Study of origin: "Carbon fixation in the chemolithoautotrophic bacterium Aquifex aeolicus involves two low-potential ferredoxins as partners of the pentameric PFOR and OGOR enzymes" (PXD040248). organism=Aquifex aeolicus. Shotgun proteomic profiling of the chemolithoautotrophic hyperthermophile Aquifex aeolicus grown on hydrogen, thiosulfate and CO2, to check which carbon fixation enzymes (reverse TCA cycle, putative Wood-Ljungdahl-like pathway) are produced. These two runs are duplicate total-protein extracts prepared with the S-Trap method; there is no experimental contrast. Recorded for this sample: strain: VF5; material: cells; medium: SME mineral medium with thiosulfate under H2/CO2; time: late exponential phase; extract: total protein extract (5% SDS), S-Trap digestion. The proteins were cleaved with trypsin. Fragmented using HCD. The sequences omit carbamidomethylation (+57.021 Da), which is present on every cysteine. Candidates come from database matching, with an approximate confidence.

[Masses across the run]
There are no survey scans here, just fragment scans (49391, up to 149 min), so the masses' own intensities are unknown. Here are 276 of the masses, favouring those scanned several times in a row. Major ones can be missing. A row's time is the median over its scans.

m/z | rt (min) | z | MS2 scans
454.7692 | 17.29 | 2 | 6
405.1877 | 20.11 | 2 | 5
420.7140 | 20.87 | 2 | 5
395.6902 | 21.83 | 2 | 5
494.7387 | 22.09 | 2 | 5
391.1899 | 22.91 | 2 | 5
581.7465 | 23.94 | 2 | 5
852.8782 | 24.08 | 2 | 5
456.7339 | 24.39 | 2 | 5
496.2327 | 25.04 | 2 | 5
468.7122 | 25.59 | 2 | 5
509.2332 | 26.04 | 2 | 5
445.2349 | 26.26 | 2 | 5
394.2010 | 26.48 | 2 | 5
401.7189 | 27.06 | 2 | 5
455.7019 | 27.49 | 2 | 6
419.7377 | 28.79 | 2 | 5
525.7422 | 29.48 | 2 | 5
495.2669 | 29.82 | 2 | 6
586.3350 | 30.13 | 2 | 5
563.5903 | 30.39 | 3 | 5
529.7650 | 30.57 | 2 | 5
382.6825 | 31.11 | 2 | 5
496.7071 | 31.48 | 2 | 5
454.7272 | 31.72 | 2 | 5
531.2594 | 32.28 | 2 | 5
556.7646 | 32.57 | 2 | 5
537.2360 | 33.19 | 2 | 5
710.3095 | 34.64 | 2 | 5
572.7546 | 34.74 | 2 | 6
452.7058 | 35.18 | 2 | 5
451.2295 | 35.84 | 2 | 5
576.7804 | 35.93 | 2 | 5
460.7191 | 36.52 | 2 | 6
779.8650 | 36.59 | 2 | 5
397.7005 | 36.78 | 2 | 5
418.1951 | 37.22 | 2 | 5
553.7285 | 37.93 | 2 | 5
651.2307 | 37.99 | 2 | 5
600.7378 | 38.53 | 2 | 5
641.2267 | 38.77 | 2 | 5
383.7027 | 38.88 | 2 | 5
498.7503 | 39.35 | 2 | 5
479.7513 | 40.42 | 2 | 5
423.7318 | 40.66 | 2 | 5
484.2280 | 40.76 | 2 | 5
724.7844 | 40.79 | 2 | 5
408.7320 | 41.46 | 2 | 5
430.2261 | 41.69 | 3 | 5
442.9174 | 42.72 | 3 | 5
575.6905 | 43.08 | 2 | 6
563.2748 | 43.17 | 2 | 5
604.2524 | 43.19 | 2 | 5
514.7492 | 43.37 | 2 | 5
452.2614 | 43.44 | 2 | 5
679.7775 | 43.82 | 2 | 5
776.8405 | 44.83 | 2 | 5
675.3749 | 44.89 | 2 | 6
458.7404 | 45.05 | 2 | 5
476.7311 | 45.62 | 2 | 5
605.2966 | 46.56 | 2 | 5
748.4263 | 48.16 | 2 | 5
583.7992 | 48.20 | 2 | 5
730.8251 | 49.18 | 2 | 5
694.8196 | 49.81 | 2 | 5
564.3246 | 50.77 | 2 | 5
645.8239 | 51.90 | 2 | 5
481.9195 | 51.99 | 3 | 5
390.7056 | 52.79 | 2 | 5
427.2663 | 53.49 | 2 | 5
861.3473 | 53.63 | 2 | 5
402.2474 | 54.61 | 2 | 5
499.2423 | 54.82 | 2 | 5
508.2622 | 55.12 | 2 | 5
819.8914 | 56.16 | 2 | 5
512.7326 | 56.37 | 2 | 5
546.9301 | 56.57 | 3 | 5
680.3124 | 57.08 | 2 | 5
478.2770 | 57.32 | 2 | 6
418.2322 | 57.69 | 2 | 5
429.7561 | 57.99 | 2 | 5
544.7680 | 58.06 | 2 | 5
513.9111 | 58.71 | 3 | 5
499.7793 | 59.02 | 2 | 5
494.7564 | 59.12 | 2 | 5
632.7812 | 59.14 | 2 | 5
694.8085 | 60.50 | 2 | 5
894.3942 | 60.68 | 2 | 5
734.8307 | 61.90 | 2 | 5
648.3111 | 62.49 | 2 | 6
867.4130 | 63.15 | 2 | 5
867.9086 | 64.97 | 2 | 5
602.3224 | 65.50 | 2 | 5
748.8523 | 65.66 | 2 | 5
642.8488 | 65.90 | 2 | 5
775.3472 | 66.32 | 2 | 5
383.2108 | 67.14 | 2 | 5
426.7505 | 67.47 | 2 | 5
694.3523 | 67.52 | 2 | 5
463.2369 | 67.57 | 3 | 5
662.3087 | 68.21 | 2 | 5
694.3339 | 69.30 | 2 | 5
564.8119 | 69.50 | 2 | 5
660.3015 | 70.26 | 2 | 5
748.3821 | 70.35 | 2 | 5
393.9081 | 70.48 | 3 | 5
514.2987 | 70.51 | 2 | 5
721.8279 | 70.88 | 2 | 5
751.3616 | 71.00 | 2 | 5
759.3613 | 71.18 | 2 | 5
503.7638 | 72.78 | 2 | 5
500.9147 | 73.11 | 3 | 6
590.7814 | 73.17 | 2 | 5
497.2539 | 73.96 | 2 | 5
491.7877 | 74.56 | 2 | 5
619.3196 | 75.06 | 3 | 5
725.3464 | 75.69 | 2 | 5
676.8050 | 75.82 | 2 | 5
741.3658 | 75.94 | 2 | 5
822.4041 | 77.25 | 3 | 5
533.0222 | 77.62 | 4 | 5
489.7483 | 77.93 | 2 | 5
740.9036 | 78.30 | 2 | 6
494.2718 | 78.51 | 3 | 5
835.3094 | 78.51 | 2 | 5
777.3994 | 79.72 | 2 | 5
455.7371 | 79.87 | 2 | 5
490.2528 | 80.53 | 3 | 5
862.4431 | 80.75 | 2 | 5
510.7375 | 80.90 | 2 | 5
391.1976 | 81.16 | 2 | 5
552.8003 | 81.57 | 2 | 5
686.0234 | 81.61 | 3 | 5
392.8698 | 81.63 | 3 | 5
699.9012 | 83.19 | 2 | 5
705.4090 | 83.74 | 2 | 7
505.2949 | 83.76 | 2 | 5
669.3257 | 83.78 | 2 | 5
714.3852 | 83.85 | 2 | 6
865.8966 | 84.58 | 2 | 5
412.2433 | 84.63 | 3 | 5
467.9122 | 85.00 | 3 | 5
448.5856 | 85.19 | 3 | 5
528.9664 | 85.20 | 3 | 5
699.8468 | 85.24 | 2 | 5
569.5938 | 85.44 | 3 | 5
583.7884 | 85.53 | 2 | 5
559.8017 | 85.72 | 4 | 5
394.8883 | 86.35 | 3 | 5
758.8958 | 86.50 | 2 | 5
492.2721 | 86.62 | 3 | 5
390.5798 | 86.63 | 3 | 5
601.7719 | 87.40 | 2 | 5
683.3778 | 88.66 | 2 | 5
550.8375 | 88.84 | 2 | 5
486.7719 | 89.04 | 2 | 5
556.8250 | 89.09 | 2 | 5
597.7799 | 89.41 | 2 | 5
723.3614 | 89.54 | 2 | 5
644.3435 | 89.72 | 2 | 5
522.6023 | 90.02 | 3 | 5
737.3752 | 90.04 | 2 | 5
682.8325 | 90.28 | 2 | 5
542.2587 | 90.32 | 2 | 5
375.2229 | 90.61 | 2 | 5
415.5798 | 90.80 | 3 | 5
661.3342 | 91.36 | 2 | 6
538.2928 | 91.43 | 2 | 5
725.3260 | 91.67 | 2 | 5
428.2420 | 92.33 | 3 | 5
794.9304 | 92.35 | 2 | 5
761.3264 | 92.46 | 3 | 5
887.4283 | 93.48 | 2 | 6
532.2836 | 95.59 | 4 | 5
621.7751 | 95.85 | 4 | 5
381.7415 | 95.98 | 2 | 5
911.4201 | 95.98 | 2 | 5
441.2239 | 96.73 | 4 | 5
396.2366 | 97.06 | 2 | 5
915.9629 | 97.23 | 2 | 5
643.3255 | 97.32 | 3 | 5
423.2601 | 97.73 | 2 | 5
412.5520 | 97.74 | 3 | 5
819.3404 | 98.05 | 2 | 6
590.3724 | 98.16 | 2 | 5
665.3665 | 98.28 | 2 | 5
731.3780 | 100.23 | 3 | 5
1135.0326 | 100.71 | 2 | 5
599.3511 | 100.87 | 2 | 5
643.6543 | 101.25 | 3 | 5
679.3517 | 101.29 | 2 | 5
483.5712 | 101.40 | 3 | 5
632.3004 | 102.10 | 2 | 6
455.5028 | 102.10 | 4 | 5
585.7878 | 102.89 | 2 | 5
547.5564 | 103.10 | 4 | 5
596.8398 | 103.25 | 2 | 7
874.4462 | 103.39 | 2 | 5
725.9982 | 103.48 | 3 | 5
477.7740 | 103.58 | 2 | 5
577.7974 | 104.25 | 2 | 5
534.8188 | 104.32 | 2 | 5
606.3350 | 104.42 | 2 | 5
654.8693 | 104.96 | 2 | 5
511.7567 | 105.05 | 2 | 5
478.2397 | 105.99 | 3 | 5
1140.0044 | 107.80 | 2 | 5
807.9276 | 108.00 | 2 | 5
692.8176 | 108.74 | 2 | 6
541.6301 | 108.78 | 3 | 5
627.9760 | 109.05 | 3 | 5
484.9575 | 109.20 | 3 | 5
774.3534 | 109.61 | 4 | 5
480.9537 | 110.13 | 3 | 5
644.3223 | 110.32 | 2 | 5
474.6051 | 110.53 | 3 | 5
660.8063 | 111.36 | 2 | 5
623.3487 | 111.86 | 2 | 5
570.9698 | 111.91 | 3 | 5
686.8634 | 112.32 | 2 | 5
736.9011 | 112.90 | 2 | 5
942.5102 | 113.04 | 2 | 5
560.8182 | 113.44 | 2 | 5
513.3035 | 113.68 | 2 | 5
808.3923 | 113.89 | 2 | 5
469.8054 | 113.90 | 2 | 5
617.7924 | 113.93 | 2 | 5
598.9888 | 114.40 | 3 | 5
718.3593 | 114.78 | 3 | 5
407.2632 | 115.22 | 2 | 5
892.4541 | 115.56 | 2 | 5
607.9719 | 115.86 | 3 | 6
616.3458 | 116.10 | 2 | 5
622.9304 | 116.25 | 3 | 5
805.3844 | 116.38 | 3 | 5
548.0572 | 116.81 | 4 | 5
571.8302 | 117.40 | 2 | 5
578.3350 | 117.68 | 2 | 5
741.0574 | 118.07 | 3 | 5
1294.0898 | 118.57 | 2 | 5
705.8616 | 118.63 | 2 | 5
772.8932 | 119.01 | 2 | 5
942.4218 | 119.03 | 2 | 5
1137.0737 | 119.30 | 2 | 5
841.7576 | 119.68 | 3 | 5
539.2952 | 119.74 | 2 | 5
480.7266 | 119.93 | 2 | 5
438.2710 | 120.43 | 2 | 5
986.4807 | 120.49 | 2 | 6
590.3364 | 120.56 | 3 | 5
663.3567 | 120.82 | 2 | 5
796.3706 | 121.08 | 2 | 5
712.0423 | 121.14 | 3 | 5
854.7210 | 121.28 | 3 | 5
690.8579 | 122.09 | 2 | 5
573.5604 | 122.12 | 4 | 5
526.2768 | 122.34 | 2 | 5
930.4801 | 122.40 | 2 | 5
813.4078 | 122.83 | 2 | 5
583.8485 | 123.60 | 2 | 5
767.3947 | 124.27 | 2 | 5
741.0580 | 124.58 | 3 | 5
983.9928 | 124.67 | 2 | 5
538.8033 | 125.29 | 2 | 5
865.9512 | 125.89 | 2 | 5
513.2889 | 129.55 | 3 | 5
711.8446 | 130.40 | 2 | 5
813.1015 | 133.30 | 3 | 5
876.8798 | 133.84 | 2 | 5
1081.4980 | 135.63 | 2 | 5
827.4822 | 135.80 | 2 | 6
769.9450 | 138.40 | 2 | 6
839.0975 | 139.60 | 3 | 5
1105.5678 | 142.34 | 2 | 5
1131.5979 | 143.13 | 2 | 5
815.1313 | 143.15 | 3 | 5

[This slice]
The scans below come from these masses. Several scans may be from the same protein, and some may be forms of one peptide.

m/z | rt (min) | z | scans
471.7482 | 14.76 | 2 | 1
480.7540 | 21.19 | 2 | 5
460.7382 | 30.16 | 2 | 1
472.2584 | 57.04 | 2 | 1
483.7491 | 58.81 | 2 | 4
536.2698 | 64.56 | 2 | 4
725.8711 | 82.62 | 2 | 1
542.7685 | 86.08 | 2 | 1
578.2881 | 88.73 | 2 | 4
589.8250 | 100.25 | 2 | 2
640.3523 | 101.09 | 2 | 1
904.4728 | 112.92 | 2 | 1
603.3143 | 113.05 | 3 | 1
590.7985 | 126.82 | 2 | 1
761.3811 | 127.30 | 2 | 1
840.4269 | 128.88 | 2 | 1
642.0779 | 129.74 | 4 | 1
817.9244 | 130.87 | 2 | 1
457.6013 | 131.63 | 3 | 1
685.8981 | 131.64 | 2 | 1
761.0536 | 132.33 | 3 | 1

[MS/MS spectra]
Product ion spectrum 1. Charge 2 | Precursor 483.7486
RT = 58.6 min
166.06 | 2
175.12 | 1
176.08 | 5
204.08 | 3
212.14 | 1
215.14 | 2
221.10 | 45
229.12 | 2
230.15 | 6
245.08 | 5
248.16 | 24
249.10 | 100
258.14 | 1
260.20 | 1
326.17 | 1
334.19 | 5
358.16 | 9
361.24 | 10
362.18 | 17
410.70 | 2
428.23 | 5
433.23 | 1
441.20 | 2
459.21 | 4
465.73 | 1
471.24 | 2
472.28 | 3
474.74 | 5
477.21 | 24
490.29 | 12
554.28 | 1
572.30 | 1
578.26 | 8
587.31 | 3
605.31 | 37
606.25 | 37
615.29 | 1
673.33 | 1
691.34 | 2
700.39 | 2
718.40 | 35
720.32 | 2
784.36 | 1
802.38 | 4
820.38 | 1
Top candidate: M[Oxidation]NSKELTK
Est. probability: 40%
Also possible: none
Annotated peaks: y2 at 248.16 | y3 at 361.24 | y4 at 490.29 | b4 at 477.21 | b5 at 606.25 | b7 at 820.38 | b7^2 at 410.70 | y2-H2O at 230.15 | y4-H2O at 472.28 | b4-H2O at 459.21 | b7-H2O at 802.38 | a5 at 578.26 | prec-H2O^2 at 474.74

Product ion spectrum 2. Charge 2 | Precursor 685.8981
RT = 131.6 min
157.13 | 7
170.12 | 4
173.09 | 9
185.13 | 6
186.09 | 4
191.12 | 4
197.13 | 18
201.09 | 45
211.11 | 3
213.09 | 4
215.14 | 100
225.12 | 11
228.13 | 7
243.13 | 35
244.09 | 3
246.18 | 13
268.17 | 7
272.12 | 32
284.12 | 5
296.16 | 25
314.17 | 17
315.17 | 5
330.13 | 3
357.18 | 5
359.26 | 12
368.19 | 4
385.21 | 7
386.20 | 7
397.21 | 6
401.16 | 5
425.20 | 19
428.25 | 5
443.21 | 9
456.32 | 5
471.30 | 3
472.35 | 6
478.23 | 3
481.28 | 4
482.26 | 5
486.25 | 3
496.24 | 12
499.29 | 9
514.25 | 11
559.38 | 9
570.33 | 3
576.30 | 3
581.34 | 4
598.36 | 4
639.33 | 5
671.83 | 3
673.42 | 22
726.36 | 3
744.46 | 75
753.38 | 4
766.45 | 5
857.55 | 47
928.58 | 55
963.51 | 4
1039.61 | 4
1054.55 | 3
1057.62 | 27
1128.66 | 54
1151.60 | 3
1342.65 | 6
Top candidate: EIAEAIANSLLVK
Est. probability: 99%
Also possible: none
Annotated peaks: y2 at 246.18 | y3 at 359.26 | y4 at 472.35 | y5 at 559.38 | y6 at 673.42 | y7 at 744.46 | y8 at 857.55 | y9 at 928.58 | y10 at 1057.62 | y11 at 1128.66 | b2 at 243.13 | b3 at 314.17 | b4 at 443.21 | b5 at 514.25 | y10-H2O at 1039.61 | b2-H2O at 225.12 | b3-H2O at 296.16 | b4-H2O at 425.20 | b5-H2O at 496.24 | a2 at 215.14 | a5 at 486.25 | internal IA-CO at 157.13 | internal AE-CO at 173.09 | internal IA at 185.13 | internal AN at 186.09 | internal AE at 201.09 | internal AEA at 272.12 | internal NSL at 315.17 | internal IAEA at 385.21 | internal IANS at 386.20 | internal NSLL at 428.25

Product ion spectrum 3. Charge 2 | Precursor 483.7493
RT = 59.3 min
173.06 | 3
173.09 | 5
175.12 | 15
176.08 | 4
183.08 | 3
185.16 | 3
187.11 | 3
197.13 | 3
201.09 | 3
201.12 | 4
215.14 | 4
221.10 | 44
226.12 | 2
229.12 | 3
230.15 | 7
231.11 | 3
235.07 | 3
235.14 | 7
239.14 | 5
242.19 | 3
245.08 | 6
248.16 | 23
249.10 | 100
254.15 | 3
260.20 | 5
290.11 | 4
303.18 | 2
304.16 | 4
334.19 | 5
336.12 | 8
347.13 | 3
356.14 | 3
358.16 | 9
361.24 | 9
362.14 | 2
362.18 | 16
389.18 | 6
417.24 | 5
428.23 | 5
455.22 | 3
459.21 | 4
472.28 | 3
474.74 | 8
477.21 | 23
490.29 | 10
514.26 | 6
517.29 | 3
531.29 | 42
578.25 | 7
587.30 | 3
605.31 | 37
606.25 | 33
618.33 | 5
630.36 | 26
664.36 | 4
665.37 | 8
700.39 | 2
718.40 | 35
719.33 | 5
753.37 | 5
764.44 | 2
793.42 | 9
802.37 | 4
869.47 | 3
Top candidate: not identified

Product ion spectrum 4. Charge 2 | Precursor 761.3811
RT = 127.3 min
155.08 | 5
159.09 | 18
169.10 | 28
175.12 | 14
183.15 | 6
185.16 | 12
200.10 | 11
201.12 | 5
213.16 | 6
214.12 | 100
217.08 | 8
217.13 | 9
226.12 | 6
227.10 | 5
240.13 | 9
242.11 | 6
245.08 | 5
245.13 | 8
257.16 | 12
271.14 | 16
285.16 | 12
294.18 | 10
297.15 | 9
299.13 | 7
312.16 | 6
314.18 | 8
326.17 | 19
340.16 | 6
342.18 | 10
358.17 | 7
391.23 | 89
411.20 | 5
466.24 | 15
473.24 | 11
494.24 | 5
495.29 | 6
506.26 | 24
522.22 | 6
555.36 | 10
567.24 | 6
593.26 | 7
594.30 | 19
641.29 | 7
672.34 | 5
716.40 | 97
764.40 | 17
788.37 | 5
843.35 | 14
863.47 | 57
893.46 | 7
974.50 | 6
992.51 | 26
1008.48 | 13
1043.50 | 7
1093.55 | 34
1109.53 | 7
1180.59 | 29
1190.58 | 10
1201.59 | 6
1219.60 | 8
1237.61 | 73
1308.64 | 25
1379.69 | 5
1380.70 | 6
Top candidate: AAAAGSTEFPIDPFK
Est. probability: 99%
Also possible: none
Annotated peaks: y2 at 294.18 | y3 at 391.23 | y4 at 506.26 | y6 at 716.40 | y7 at 863.47 | y8 at 992.51 | y9 at 1093.55 | y10 at 1180.59 | y11 at 1237.61 | y12 at 1308.64 | y13 at 1379.69 | b3 at 214.12 | b4 at 285.16 | b5 at 342.18 | y8-H2O at 974.50 | y11-H2O at 1219.60 | b6-H2O at 411.20 | b8-H2O at 641.29 | a4 at 257.16 | a5 at 314.18 | internal AAG at 200.10 | internal FP-CO at 217.13 | internal FP at 245.13 | internal AAAG at 271.14 | internal PID at 326.17 | internal FPID at 473.24 | y13+i at 1380.70

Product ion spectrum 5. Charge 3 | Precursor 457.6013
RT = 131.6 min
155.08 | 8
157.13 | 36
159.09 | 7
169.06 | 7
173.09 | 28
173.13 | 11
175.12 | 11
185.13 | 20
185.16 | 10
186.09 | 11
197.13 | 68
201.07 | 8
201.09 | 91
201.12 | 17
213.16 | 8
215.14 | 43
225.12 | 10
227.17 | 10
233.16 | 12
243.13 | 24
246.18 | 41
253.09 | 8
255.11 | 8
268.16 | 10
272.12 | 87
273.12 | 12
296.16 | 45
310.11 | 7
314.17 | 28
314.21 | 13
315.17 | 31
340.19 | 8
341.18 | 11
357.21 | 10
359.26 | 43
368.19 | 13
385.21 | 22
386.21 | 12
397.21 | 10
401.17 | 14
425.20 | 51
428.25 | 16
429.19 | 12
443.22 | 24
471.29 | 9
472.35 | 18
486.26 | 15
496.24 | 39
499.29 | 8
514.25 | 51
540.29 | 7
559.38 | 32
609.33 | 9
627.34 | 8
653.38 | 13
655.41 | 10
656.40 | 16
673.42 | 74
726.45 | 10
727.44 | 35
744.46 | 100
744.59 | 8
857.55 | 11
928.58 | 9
Same neutral mass as scan 2, in a different charge state and at about the same time. Recurring here: scan 2's y2, y3, y4, y5, y6, y7, y8 and y9.
Top candidate: EIAEAIANSLLVK
Est. probability: 99%
Also possible: none
Annotated peaks: y2 at 246.18 | y3 at 359.26 | y4 at 472.35 | y5 at 559.38 | y6 at 673.42 | y7 at 744.46 | y8 at 857.55 | y9 at 928.58 | b2 at 243.13 | b3 at 314.17 | b4 at 443.22 | b5 at 514.25 | b6 at 627.34 | y6-H2O at 655.41 | y6-NH3 at 656.40 | y7-H2O at 726.45 | y7-NH3 at 727.44 | b2-H2O at 225.12 | b3-H2O at 296.16 | b4-H2O at 425.20 | b5-H2O at 496.24 | a2 at 215.14 | internal IA-CO at 157.13 | internal AE-CO at 173.09 | internal SL-CO at 173.13 | internal IA at 185.13 | internal LV-CO at 185.16 | internal AN at 186.09 | internal AE at 201.09 | internal SL at 201.12 | internal LV at 213.16 | internal LL at 227.17 | internal AEA at 272.12 | internal SLL at 314.21 | internal NSL at 315.17 | internal IAEA at 385.21 | internal IANS at 386.21 | internal NSLL at 428.25

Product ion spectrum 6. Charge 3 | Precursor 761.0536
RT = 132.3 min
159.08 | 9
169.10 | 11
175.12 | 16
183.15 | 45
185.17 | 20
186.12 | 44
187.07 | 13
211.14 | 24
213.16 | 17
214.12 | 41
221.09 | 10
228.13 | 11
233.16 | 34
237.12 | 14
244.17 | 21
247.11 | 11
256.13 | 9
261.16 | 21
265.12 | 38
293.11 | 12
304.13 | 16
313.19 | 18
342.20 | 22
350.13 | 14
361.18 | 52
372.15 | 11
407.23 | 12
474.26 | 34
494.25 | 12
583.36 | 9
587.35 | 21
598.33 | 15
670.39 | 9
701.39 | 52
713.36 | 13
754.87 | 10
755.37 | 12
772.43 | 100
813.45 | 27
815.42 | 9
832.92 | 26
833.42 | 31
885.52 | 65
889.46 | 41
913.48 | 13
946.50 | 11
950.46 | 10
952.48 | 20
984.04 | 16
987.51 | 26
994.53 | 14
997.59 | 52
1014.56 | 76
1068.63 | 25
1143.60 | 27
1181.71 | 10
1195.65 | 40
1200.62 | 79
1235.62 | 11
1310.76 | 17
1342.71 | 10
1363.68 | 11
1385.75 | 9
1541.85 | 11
Top candidate: EYPILGVCLGHQSIGYAFGAK selected as M+1
Est. probability: 90%
Also possible: none
Annotated peaks: y7 at 713.36 | y9 at 913.48 | y12 at 1235.62 | y14^2 at 754.87 | y16^2 at 832.92 | y17^2 at 889.46 | y19^2 at 994.53 | b2 at 293.11 | b7 at 772.43 | b3-H2O at 372.15 | b5-H2O at 598.33 | a2 at 265.12 | y14^2+i at 755.37 | y16^2+i at 833.42

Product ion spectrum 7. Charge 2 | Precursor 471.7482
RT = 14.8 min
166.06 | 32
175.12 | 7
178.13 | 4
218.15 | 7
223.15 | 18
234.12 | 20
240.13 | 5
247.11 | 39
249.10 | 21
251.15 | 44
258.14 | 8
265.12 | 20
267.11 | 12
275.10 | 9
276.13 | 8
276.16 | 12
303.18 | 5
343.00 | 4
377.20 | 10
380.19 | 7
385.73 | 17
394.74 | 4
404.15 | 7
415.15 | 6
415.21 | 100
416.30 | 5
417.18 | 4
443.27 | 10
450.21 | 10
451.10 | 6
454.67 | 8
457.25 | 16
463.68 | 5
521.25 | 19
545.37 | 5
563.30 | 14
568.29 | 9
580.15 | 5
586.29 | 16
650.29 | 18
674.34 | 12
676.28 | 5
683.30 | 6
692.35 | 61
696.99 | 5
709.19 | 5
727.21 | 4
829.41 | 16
Top candidate: IHESVTEK
Est. probability: 99%
Also possible: none
Annotated peaks: y2 at 276.16 | y3 at 377.20 | y5 at 563.30 | y6 at 692.35 | y7 at 829.41 | y7^2 at 415.21 | b2 at 251.15 | b3 at 380.19 | y2-H2O at 258.14 | y6-H2O at 674.34 | a2 at 223.15 | internal HE-H2O at 249.10 | internal HE at 267.11

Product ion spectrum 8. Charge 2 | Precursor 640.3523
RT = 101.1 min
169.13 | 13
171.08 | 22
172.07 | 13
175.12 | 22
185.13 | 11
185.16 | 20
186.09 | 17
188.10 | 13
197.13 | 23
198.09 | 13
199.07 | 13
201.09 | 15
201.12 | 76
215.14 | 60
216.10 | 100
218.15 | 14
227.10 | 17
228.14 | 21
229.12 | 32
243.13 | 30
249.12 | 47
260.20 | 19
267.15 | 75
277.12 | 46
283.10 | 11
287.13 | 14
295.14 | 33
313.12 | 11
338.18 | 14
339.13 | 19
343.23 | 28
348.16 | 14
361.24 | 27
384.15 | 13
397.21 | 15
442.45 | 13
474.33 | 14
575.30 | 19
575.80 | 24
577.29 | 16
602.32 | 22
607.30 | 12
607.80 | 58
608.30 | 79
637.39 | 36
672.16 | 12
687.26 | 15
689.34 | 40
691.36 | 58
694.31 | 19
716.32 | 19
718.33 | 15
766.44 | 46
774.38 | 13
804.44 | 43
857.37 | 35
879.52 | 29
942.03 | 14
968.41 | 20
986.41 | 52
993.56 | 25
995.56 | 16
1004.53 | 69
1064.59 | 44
Top candidate: TNANLEYLTLK
Est. probability: 90%
Also possible: none
Annotated peaks: y2 at 260.20 | y3 at 361.24 | y4 at 474.33 | y5 at 637.39 | y6 at 766.44 | y7 at 879.52 | y8 at 993.56 | y9 at 1064.59 | b2 at 216.10 | b3 at 287.13 | y3-H2O at 343.23 | b2-H2O at 198.09 | b2-NH3 at 199.07 | b4-NH3 at 384.15 | a2 at 188.10

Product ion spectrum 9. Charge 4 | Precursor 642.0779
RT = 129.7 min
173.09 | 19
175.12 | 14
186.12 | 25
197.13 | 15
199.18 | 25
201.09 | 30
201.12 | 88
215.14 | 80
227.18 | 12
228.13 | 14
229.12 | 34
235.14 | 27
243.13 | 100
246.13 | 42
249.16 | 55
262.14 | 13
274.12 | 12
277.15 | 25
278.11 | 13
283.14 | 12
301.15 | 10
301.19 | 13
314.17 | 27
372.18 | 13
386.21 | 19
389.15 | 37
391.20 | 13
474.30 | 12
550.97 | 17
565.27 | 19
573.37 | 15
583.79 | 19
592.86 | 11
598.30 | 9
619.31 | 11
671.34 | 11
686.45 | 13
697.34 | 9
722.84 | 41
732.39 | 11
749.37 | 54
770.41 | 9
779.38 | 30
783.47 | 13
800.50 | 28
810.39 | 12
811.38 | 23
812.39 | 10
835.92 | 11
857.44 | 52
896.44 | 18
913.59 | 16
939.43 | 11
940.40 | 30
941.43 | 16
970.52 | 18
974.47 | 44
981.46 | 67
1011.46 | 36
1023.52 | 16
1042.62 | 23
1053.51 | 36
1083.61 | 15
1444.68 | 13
Top candidate: LEIYVGGYLLYDGKPHDENLEK
Est. probability: 90%
Also possible: none
Annotated peaks: y8 at 981.46 | y10^2 at 583.79 | y12 at 1444.68 | y12^2 at 722.84 | y13^2 at 779.38 | y14^2 at 835.92 | y17^2 at 974.47 | b2 at 243.13 | b7 at 732.39 | a2 at 215.14 | internal GGY at 278.11 | internal DGK at 301.15 | internal GGYL at 391.20
Probable co-eluting peptide: AELISVFVYDK, 2+, precursor 642.35. Ions: b2 at 201.09 | y2 at 262.14 | b3 at 314.17 | y5 at 671.34 | y6 at 770.41 | y7 at 857.44 | y9 at 1083.61

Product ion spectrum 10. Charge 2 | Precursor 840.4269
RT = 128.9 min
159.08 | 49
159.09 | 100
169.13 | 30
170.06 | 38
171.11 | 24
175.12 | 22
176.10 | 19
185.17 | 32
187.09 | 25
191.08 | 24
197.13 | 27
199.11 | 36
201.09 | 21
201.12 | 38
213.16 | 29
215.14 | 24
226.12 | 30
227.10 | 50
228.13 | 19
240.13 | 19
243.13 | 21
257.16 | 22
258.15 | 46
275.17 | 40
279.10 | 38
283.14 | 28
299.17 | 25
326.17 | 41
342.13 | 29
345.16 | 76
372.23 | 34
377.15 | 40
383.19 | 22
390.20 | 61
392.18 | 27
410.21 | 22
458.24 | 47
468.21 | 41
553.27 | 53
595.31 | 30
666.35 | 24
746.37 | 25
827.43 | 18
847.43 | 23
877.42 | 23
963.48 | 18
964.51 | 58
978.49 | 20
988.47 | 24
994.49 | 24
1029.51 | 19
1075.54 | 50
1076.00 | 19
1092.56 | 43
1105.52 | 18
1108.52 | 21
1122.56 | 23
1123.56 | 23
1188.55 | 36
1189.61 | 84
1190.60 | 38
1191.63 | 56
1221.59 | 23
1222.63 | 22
Top candidate: unidentified

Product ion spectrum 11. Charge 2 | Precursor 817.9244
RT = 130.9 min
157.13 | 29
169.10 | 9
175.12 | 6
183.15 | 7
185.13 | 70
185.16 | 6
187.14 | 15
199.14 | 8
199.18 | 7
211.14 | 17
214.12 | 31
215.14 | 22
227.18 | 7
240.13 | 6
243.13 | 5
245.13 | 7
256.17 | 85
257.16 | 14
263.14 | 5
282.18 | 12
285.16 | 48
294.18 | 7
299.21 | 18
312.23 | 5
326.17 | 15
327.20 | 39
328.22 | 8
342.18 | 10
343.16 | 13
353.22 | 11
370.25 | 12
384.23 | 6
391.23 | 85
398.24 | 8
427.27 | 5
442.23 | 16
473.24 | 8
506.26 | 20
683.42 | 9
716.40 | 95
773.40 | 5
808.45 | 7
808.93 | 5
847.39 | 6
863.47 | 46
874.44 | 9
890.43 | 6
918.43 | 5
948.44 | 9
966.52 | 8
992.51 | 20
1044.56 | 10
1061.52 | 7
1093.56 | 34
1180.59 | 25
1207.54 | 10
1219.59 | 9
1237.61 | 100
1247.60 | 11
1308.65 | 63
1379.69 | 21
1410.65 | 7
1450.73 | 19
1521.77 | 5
Relative to scan 4, the neutral mass is about 113.09 Da heavier. The peaks in common include scan 4's y6, y7, y8, y9, y10, y11, y12 and y13. Shifted by that mass: that scan's b3 to 327.20 (b4 here), b4 to 398.24 (b5 here).
Top candidate: IAAAAGSTEFPIDPFK
Est. probability: 99%
Also possible: none
Annotated peaks: y2 at 294.18 | y3 at 391.23 | y4 at 506.26 | y6 at 716.40 | y7 at 863.47 | y8 at 992.51 | y9 at 1093.56 | y10 at 1180.59 | y11 at 1237.61 | y12 at 1308.65 | y13 at 1379.69 | y14 at 1450.73 | y15 at 1521.77 | b2 at 185.13 | b3 at 256.17 | b4 at 327.20 | b5 at 398.24 | y11-H2O at 1219.59 | a2 at 157.13 | a4 at 299.21 | a5 at 370.25 | internal PI-CO at 183.15 | internal PI at 211.14 | internal AAA at 214.12 | internal FP at 245.13 | internal AAAA at 285.16 | internal PID at 326.17 | internal FPID at 473.24

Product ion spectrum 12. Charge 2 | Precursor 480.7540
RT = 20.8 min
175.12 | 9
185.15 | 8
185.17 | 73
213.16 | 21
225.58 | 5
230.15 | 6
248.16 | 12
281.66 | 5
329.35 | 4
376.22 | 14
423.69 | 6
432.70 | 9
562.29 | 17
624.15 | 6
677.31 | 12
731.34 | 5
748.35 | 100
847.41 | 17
Top candidate: IVADGEGATK
Est. probability: 99%
Also possible: none
Annotated peaks: y2 at 248.16 | y4 at 376.22 | y6 at 562.29 | y7 at 677.31 | y8 at 748.35 | y9 at 847.41 | b2 at 213.16 | y2-H2O at 230.15 | a2 at 185.17

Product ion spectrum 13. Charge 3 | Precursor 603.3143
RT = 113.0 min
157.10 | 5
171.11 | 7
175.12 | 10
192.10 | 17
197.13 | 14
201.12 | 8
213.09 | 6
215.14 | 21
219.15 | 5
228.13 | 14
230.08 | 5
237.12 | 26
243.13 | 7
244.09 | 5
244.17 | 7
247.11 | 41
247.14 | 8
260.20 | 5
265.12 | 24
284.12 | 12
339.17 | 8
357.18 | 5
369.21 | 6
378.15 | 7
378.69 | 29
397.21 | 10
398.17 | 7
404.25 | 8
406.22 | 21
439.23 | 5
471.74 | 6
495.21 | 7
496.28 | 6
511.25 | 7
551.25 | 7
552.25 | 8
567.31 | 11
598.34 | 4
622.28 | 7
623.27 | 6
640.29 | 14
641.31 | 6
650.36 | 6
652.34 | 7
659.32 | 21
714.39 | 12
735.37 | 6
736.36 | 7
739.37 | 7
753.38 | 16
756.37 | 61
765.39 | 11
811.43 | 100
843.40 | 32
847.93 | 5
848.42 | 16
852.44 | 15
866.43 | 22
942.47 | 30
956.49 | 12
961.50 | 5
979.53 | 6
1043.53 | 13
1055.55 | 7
Top candidate: EINPDAIVISPGPCTPK
Est. probability: 99%
Also possible: none
Annotated peaks: y2 at 244.17 | y6 at 659.32 | y7 at 756.37 | y7^2 at 378.69 | y8 at 843.40 | y9 at 956.49 | y10 at 1055.55 | b2 at 243.13 | b3 at 357.18 | b6 at 640.29 | b7 at 753.38 | b8 at 852.44 | y6-H2O at 641.31 | b3-H2O at 339.17 | b5-H2O at 551.25 | b6-H2O at 622.28 | b7-H2O at 735.37 | a2 at 215.14 | internal PDA at 284.12 | internal PDAI at 397.21 | internal NPDA at 398.17 | internal PDAIV at 496.28

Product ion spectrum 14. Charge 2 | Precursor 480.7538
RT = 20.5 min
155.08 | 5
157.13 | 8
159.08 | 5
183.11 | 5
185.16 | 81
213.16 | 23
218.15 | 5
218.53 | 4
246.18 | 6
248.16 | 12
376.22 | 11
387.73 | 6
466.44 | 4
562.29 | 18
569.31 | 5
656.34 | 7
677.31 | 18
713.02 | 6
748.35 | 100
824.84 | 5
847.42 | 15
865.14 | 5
The same precursor as scan 12 and at about the same time. The peaks in common include that scan's b2, y2, y4, y6, y7, y8 and y9.
Top candidate: IVADGEGATK
Est. probability: 99%
Also possible: none
Annotated peaks: y2 at 248.16 | y4 at 376.22 | y6 at 562.29 | y7 at 677.31 | y8 at 748.35 | y9 at 847.42 | b2 at 213.16 | a2 at 185.16

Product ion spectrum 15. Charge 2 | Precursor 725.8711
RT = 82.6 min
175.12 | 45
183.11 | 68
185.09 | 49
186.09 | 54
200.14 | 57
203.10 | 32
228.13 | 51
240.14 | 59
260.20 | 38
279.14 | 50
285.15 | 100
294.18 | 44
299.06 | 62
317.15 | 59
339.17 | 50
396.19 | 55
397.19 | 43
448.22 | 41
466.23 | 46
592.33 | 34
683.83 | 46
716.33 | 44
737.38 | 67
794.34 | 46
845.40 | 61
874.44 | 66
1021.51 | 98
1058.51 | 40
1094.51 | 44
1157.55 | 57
Top candidate: TSQIFHTGEGVFK
Est. probability: 99%
Also possible: none
Annotated peaks: y2 at 294.18 | y7 at 737.38 | y8 at 874.44 | y9 at 1021.51 | b3 at 317.15

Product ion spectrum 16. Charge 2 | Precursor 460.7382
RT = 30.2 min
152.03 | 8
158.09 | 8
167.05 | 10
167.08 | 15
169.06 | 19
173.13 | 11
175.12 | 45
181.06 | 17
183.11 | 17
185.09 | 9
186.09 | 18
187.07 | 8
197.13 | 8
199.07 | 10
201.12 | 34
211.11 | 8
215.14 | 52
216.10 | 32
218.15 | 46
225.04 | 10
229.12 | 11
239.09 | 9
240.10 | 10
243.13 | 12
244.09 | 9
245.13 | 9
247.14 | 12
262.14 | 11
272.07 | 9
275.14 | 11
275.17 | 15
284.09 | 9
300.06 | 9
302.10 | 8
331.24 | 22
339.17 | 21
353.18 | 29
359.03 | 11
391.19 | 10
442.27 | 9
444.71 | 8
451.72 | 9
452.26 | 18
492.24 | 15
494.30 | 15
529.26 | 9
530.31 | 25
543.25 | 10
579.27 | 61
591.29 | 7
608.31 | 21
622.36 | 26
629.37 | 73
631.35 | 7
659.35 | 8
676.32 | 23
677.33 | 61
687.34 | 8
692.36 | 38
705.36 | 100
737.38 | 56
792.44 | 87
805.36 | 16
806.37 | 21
Top candidate: EVISTTDR
Est. probability: 99%
Also possible: none
Annotated peaks: y1 at 175.12 | y3 at 391.19 | y4 at 492.24 | y5 at 579.27 | y6 at 692.36 | b2 at 229.12 | y1-NH3 at 158.09 | b2-H2O at 211.11 | a2 at 201.12

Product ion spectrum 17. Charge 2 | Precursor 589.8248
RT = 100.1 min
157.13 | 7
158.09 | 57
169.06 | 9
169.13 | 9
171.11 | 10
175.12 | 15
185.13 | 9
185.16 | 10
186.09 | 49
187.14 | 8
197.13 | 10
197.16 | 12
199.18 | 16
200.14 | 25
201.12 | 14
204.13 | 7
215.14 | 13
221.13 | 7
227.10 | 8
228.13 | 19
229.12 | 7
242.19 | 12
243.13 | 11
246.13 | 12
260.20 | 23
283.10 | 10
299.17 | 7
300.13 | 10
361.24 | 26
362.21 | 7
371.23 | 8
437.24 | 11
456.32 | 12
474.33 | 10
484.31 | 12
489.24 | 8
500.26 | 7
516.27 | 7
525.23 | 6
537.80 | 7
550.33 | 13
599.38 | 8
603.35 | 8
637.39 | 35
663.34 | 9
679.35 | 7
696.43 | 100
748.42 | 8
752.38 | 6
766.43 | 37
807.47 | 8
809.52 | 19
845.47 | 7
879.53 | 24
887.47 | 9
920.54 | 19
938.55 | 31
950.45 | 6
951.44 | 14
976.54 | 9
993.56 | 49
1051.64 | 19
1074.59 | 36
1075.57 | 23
Compared with scan 8, the neutral mass is about 101.06 Da lighter. The peaks in common include that scan's y2, y3, y4, y5, y6 and y8.
Top candidate: NANLEYLTLK
Est. probability: 99%
Also possible: none
Annotated peaks: y2 at 260.20 | y3 at 361.24 | y4 at 474.33 | y5 at 637.39 | y6 at 766.43 | y8 at 993.56 | b2 at 186.09 | b3 at 300.13 | y2-H2O at 242.19 | y4-H2O at 456.32 | y6-H2O at 748.42 | y8-NH3 at 976.54 | b2-NH3 at 169.06 | b3-NH3 at 283.10 | b5-NH3 at 525.23 | a2 at 158.09 | internal ANL at 299.17

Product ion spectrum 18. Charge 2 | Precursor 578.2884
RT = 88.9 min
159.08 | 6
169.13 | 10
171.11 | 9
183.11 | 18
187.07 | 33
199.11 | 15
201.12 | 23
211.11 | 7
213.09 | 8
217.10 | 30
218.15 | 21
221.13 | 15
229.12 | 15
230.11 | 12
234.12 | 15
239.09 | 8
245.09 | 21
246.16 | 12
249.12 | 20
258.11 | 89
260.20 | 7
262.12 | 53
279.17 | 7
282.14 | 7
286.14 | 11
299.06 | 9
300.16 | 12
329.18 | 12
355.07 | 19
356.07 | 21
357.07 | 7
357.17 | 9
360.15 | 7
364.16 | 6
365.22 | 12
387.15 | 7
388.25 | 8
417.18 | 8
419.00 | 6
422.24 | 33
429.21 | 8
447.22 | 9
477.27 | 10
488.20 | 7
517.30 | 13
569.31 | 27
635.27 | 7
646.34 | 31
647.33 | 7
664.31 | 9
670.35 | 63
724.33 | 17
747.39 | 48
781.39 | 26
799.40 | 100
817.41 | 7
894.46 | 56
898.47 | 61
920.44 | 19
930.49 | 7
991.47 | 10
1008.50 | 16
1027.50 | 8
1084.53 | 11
Top candidate: AGEVETFGFAK
Est. probability: 99%
Also possible: none
Annotated peaks: y2 at 218.15 | y3 at 365.22 | y4 at 422.24 | y5 at 569.31 | y6 at 670.35 | y7 at 799.40 | y8 at 898.47 | y9 at 1027.50 | y10 at 1084.53 | b3 at 258.11 | b4 at 357.17 | y2-NH3 at 201.12 | y7-H2O at 781.39 | a3 at 230.11 | a4 at 329.18 | internal GE-CO at 159.08 | internal GE at 187.07 | internal EV-H2O at 211.11 | internal TF-CO at 221.13 | internal EV at 229.12 | internal TF at 249.12 | internal GEV at 286.14

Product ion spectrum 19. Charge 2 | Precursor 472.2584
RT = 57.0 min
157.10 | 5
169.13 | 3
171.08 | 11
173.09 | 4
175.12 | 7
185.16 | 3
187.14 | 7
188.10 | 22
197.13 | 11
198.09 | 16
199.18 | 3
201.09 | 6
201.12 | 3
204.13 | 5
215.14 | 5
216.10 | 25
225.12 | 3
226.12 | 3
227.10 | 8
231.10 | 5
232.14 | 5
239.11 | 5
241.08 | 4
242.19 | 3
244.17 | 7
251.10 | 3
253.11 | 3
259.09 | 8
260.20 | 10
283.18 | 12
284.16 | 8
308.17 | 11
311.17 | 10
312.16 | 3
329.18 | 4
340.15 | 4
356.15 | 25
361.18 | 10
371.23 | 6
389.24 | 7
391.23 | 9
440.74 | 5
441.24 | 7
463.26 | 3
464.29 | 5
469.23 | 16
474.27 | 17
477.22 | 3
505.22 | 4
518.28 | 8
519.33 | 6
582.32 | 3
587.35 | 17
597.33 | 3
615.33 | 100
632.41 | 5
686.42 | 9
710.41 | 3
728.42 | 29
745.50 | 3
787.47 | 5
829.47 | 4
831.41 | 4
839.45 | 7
Top candidate: NTLPEELK
Est. probability: 99%
Also possible: none
Annotated peaks: y2 at 260.20 | y3 at 389.24 | y4 at 518.28 | y5 at 615.33 | y5^2 at 308.17 | y6 at 728.42 | y7 at 829.47 | b2 at 216.10 | b3 at 329.18 | y2-H2O at 242.19 | y3-H2O at 371.23 | y5-H2O at 597.33 | y6-H2O at 710.41 | b2-H2O at 198.09 | b3-H2O at 311.17 | b3-NH3 at 312.16 | a2 at 188.10 | internal TL-CO at 187.14 | internal TL-H2O at 197.13 | internal TL at 215.14 | internal PE at 227.10 | internal EE-CO at 231.10 | internal EE-H2O at 241.08 | internal EE at 259.09 | internal PEE at 356.15 | internal TLPE at 441.24 | internal LPEE at 469.23

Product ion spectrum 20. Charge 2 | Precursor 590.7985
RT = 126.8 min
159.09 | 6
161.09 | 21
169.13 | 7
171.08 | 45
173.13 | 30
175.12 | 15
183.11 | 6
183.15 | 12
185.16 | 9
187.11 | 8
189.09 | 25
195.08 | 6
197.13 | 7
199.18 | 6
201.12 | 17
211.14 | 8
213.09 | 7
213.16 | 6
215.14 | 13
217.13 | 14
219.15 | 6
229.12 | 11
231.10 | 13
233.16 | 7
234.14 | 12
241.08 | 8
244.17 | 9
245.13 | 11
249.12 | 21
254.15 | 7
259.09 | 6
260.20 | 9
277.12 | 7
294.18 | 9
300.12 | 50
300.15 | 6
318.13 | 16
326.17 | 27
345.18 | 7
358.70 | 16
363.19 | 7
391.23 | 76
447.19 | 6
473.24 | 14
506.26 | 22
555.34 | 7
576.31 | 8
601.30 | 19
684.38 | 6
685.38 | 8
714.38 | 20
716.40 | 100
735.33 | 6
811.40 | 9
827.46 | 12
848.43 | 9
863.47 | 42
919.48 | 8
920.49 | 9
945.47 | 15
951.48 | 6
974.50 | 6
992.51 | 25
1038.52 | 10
Against scan 4, this peptide measures about 341.17 Da lighter. Shared peaks include that scan's y2, y3, y4, y6, y7 and y8.
Top candidate: STEFPIDPFK
Est. probability: 99%
Also possible: none
Annotated peaks: y2 at 294.18 | y3 at 391.23 | y4 at 506.26 | y6 at 716.40 | y6^2 at 358.70 | y7 at 863.47 | y8 at 992.51 | b2 at 189.09 | b3 at 318.13 | y8-H2O at 974.50 | b2-H2O at 171.08 | b3-H2O at 300.12 | b4-H2O at 447.19 | a2 at 161.09 | internal PI-CO at 183.15 | internal ID-CO at 201.12 | internal PI at 211.14 | internal DP at 213.09 | internal FP-CO at 217.13 | internal ID at 229.12 | internal TE at 231.10 | internal FP at 245.13 | internal EF-CO at 249.12 | internal EF at 277.12 | internal PID at 326.17 | internal FPID at 473.24

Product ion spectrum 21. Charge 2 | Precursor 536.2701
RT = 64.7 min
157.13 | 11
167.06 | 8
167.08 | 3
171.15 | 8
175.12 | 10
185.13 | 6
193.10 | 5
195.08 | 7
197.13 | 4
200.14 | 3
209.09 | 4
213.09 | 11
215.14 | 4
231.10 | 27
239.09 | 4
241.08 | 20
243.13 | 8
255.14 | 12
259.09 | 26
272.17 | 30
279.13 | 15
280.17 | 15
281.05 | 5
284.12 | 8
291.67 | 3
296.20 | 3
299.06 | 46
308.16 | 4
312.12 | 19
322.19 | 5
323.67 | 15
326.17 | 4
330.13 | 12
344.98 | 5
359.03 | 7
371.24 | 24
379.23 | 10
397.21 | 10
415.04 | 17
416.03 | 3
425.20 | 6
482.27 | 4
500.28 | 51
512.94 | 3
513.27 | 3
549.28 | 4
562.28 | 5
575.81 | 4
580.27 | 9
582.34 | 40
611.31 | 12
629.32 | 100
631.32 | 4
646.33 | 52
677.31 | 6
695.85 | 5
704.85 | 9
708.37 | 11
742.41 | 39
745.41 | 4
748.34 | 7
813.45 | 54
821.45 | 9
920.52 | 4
Against scan 12, the neutral mass is about 111.03 Da heavier. Shared peaks include scan 12's y6, y7 and y8.
Top candidate: [Gln->pyro-Glu]-QIVADGEGATK
Est. probability: 90%
Also possible: none
Annotated peaks: y6 at 562.28 | y7 at 677.31 | y8 at 748.34 | a2 at 197.13 | a3 at 296.20

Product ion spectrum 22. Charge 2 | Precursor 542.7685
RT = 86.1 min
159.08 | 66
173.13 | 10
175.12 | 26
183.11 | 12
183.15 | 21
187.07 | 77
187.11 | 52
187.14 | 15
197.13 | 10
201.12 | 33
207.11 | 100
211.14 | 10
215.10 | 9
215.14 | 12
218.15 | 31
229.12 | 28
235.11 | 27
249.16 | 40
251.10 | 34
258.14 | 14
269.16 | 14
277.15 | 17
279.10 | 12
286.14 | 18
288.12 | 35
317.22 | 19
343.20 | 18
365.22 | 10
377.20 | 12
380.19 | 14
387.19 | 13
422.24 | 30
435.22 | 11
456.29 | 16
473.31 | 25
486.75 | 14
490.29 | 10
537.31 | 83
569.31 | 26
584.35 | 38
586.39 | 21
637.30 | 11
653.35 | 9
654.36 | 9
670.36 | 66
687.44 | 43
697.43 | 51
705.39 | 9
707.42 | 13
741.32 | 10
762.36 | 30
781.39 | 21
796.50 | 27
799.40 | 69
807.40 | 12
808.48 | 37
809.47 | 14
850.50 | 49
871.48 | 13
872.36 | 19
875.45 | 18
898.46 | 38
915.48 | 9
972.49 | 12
Compared with scan 18, this peptide measures about 71.04 Da lighter. Recurring here: scan 18's y2, y3, y4, y5, y6, y7 and y8. Shifted by that mass: scan 18's b3 to 187.07 (b2 here), b4 to 286.14 (b3 here).
Top candidate: GEVETFGFAK
Est. probability: 99%
Also possible: none
Annotated peaks: y2 at 218.15 | y3 at 365.22 | y4 at 422.24 | y5 at 569.31 | y6 at 670.36 | y7 at 799.40 | y8 at 898.46 | b2 at 187.07 | b3 at 286.14 | y2-NH3 at 201.12 | y7-H2O at 781.39 | a2 at 159.08 | a3 at 258.14

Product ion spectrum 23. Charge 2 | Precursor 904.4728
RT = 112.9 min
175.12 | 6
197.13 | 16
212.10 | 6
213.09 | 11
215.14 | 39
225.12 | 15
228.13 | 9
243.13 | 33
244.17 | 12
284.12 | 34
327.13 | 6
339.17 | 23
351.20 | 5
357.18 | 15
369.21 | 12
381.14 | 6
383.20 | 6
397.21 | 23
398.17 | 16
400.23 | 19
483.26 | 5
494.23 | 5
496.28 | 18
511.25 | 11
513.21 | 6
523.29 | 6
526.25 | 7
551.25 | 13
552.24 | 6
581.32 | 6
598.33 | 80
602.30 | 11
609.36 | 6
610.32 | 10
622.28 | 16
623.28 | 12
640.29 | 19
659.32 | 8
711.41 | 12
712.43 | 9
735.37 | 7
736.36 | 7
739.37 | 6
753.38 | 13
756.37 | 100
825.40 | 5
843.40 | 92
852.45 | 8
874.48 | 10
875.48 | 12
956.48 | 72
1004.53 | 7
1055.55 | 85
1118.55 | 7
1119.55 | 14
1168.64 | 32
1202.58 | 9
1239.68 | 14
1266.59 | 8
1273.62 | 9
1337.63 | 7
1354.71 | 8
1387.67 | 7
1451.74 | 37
Same neutral mass as scan 13, in a different charge state and at about the same time. Shared peaks include scan 13's b7, b8, y2, y6, y7, y8, y9 and y10.
Top candidate: EINPDAIVISPGPCTPK
Est. probability: 90%
Also possible: none
Annotated peaks: y2 at 244.17 | y5 at 602.30 | y6 at 659.32 | y7 at 756.37 | y8 at 843.40 | y9 at 956.48 | y10 at 1055.55 | y11 at 1168.64 | y12 at 1239.68 | y13 at 1354.71 | y14 at 1451.74 | b2 at 243.13 | b3 at 357.18 | b6 at 640.29 | b7 at 753.38 | b8 at 852.45 | y8-H2O at 825.40 | b2-H2O at 225.12 | b3-H2O at 339.17 | b5-H2O at 551.25 | b6-H2O at 622.28 | b7-H2O at 735.37 | b7-NH3 at 736.36 | a2 at 215.14 | internal NP at 212.10 | internal PD at 213.09 | internal IN at 228.13 | internal PDA at 284.12 | internal NPD at 327.13 | internal PDAI at 397.21 | internal NPDA at 398.17 | internal PDAIV at 496.28 | internal PGPCT at 513.21 | internal PDAIVI at 609.36

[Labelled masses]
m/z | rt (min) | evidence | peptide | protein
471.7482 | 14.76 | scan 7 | IHESVTEK | argJ
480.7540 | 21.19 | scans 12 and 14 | IVADGEGATK | argJ
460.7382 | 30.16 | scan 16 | EVISTTDR | argJ
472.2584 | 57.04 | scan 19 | NTLPEELK | trpG
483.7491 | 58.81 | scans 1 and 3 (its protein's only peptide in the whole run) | M[Oxidation]NSKELTK (only a guess) | aq_aa23, if the peptide is right (rests on one peptide)
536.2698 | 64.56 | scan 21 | [Gln->pyro-Glu]-QIVADGEGATK | argJ
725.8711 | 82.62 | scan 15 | TSQIFHTGEGVFK | trpG
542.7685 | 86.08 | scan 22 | GEVETFGFAK | argJ
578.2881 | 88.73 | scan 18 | AGEVETFGFAK | argJ
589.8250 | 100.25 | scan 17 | NANLEYLTLK | argJ
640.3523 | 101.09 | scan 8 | TNANLEYLTLK | argJ
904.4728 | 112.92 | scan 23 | EINPDAIVISPGPCTPK | trpG
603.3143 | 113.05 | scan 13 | EINPDAIVISPGPCTPK | trpG
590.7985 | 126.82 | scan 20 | STEFPIDPFK | argJ
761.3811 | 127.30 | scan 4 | AAAAGSTEFPIDPFK | argJ
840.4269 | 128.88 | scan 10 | no label | -
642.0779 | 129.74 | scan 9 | LEIYVGGYLLYDGKPHDENLEK | argJ
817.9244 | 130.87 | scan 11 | IAAAAGSTEFPIDPFK | argJ
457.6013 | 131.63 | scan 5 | EIAEAIANSLLVK | argJ
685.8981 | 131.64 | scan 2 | EIAEAIANSLLVK | argJ
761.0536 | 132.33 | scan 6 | EYPILGVCLGHQSIGYAFGAK selected as M+1 | trpG

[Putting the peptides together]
- Scans 2, 4, 5, 7, 8, 9, 11, 12, 14, 16, 17, 18, 20, 21 and 22: 13 peptides of Arginine biosynthesis bifunctional protein ArgJ (argJ, O67100). These scans cover residues 137-144, 153-163, 181-191, 193-200, 246-256, 273-285 and 298-335 of its 379 residues.
- Scans 6, 13, 15, 19 and 23: 4 peptides of Anthranilate synthase component II (trpG, O66825). These scans cover residues 42-58, 73-93, 105-117 and 136-143 of its 197 residues.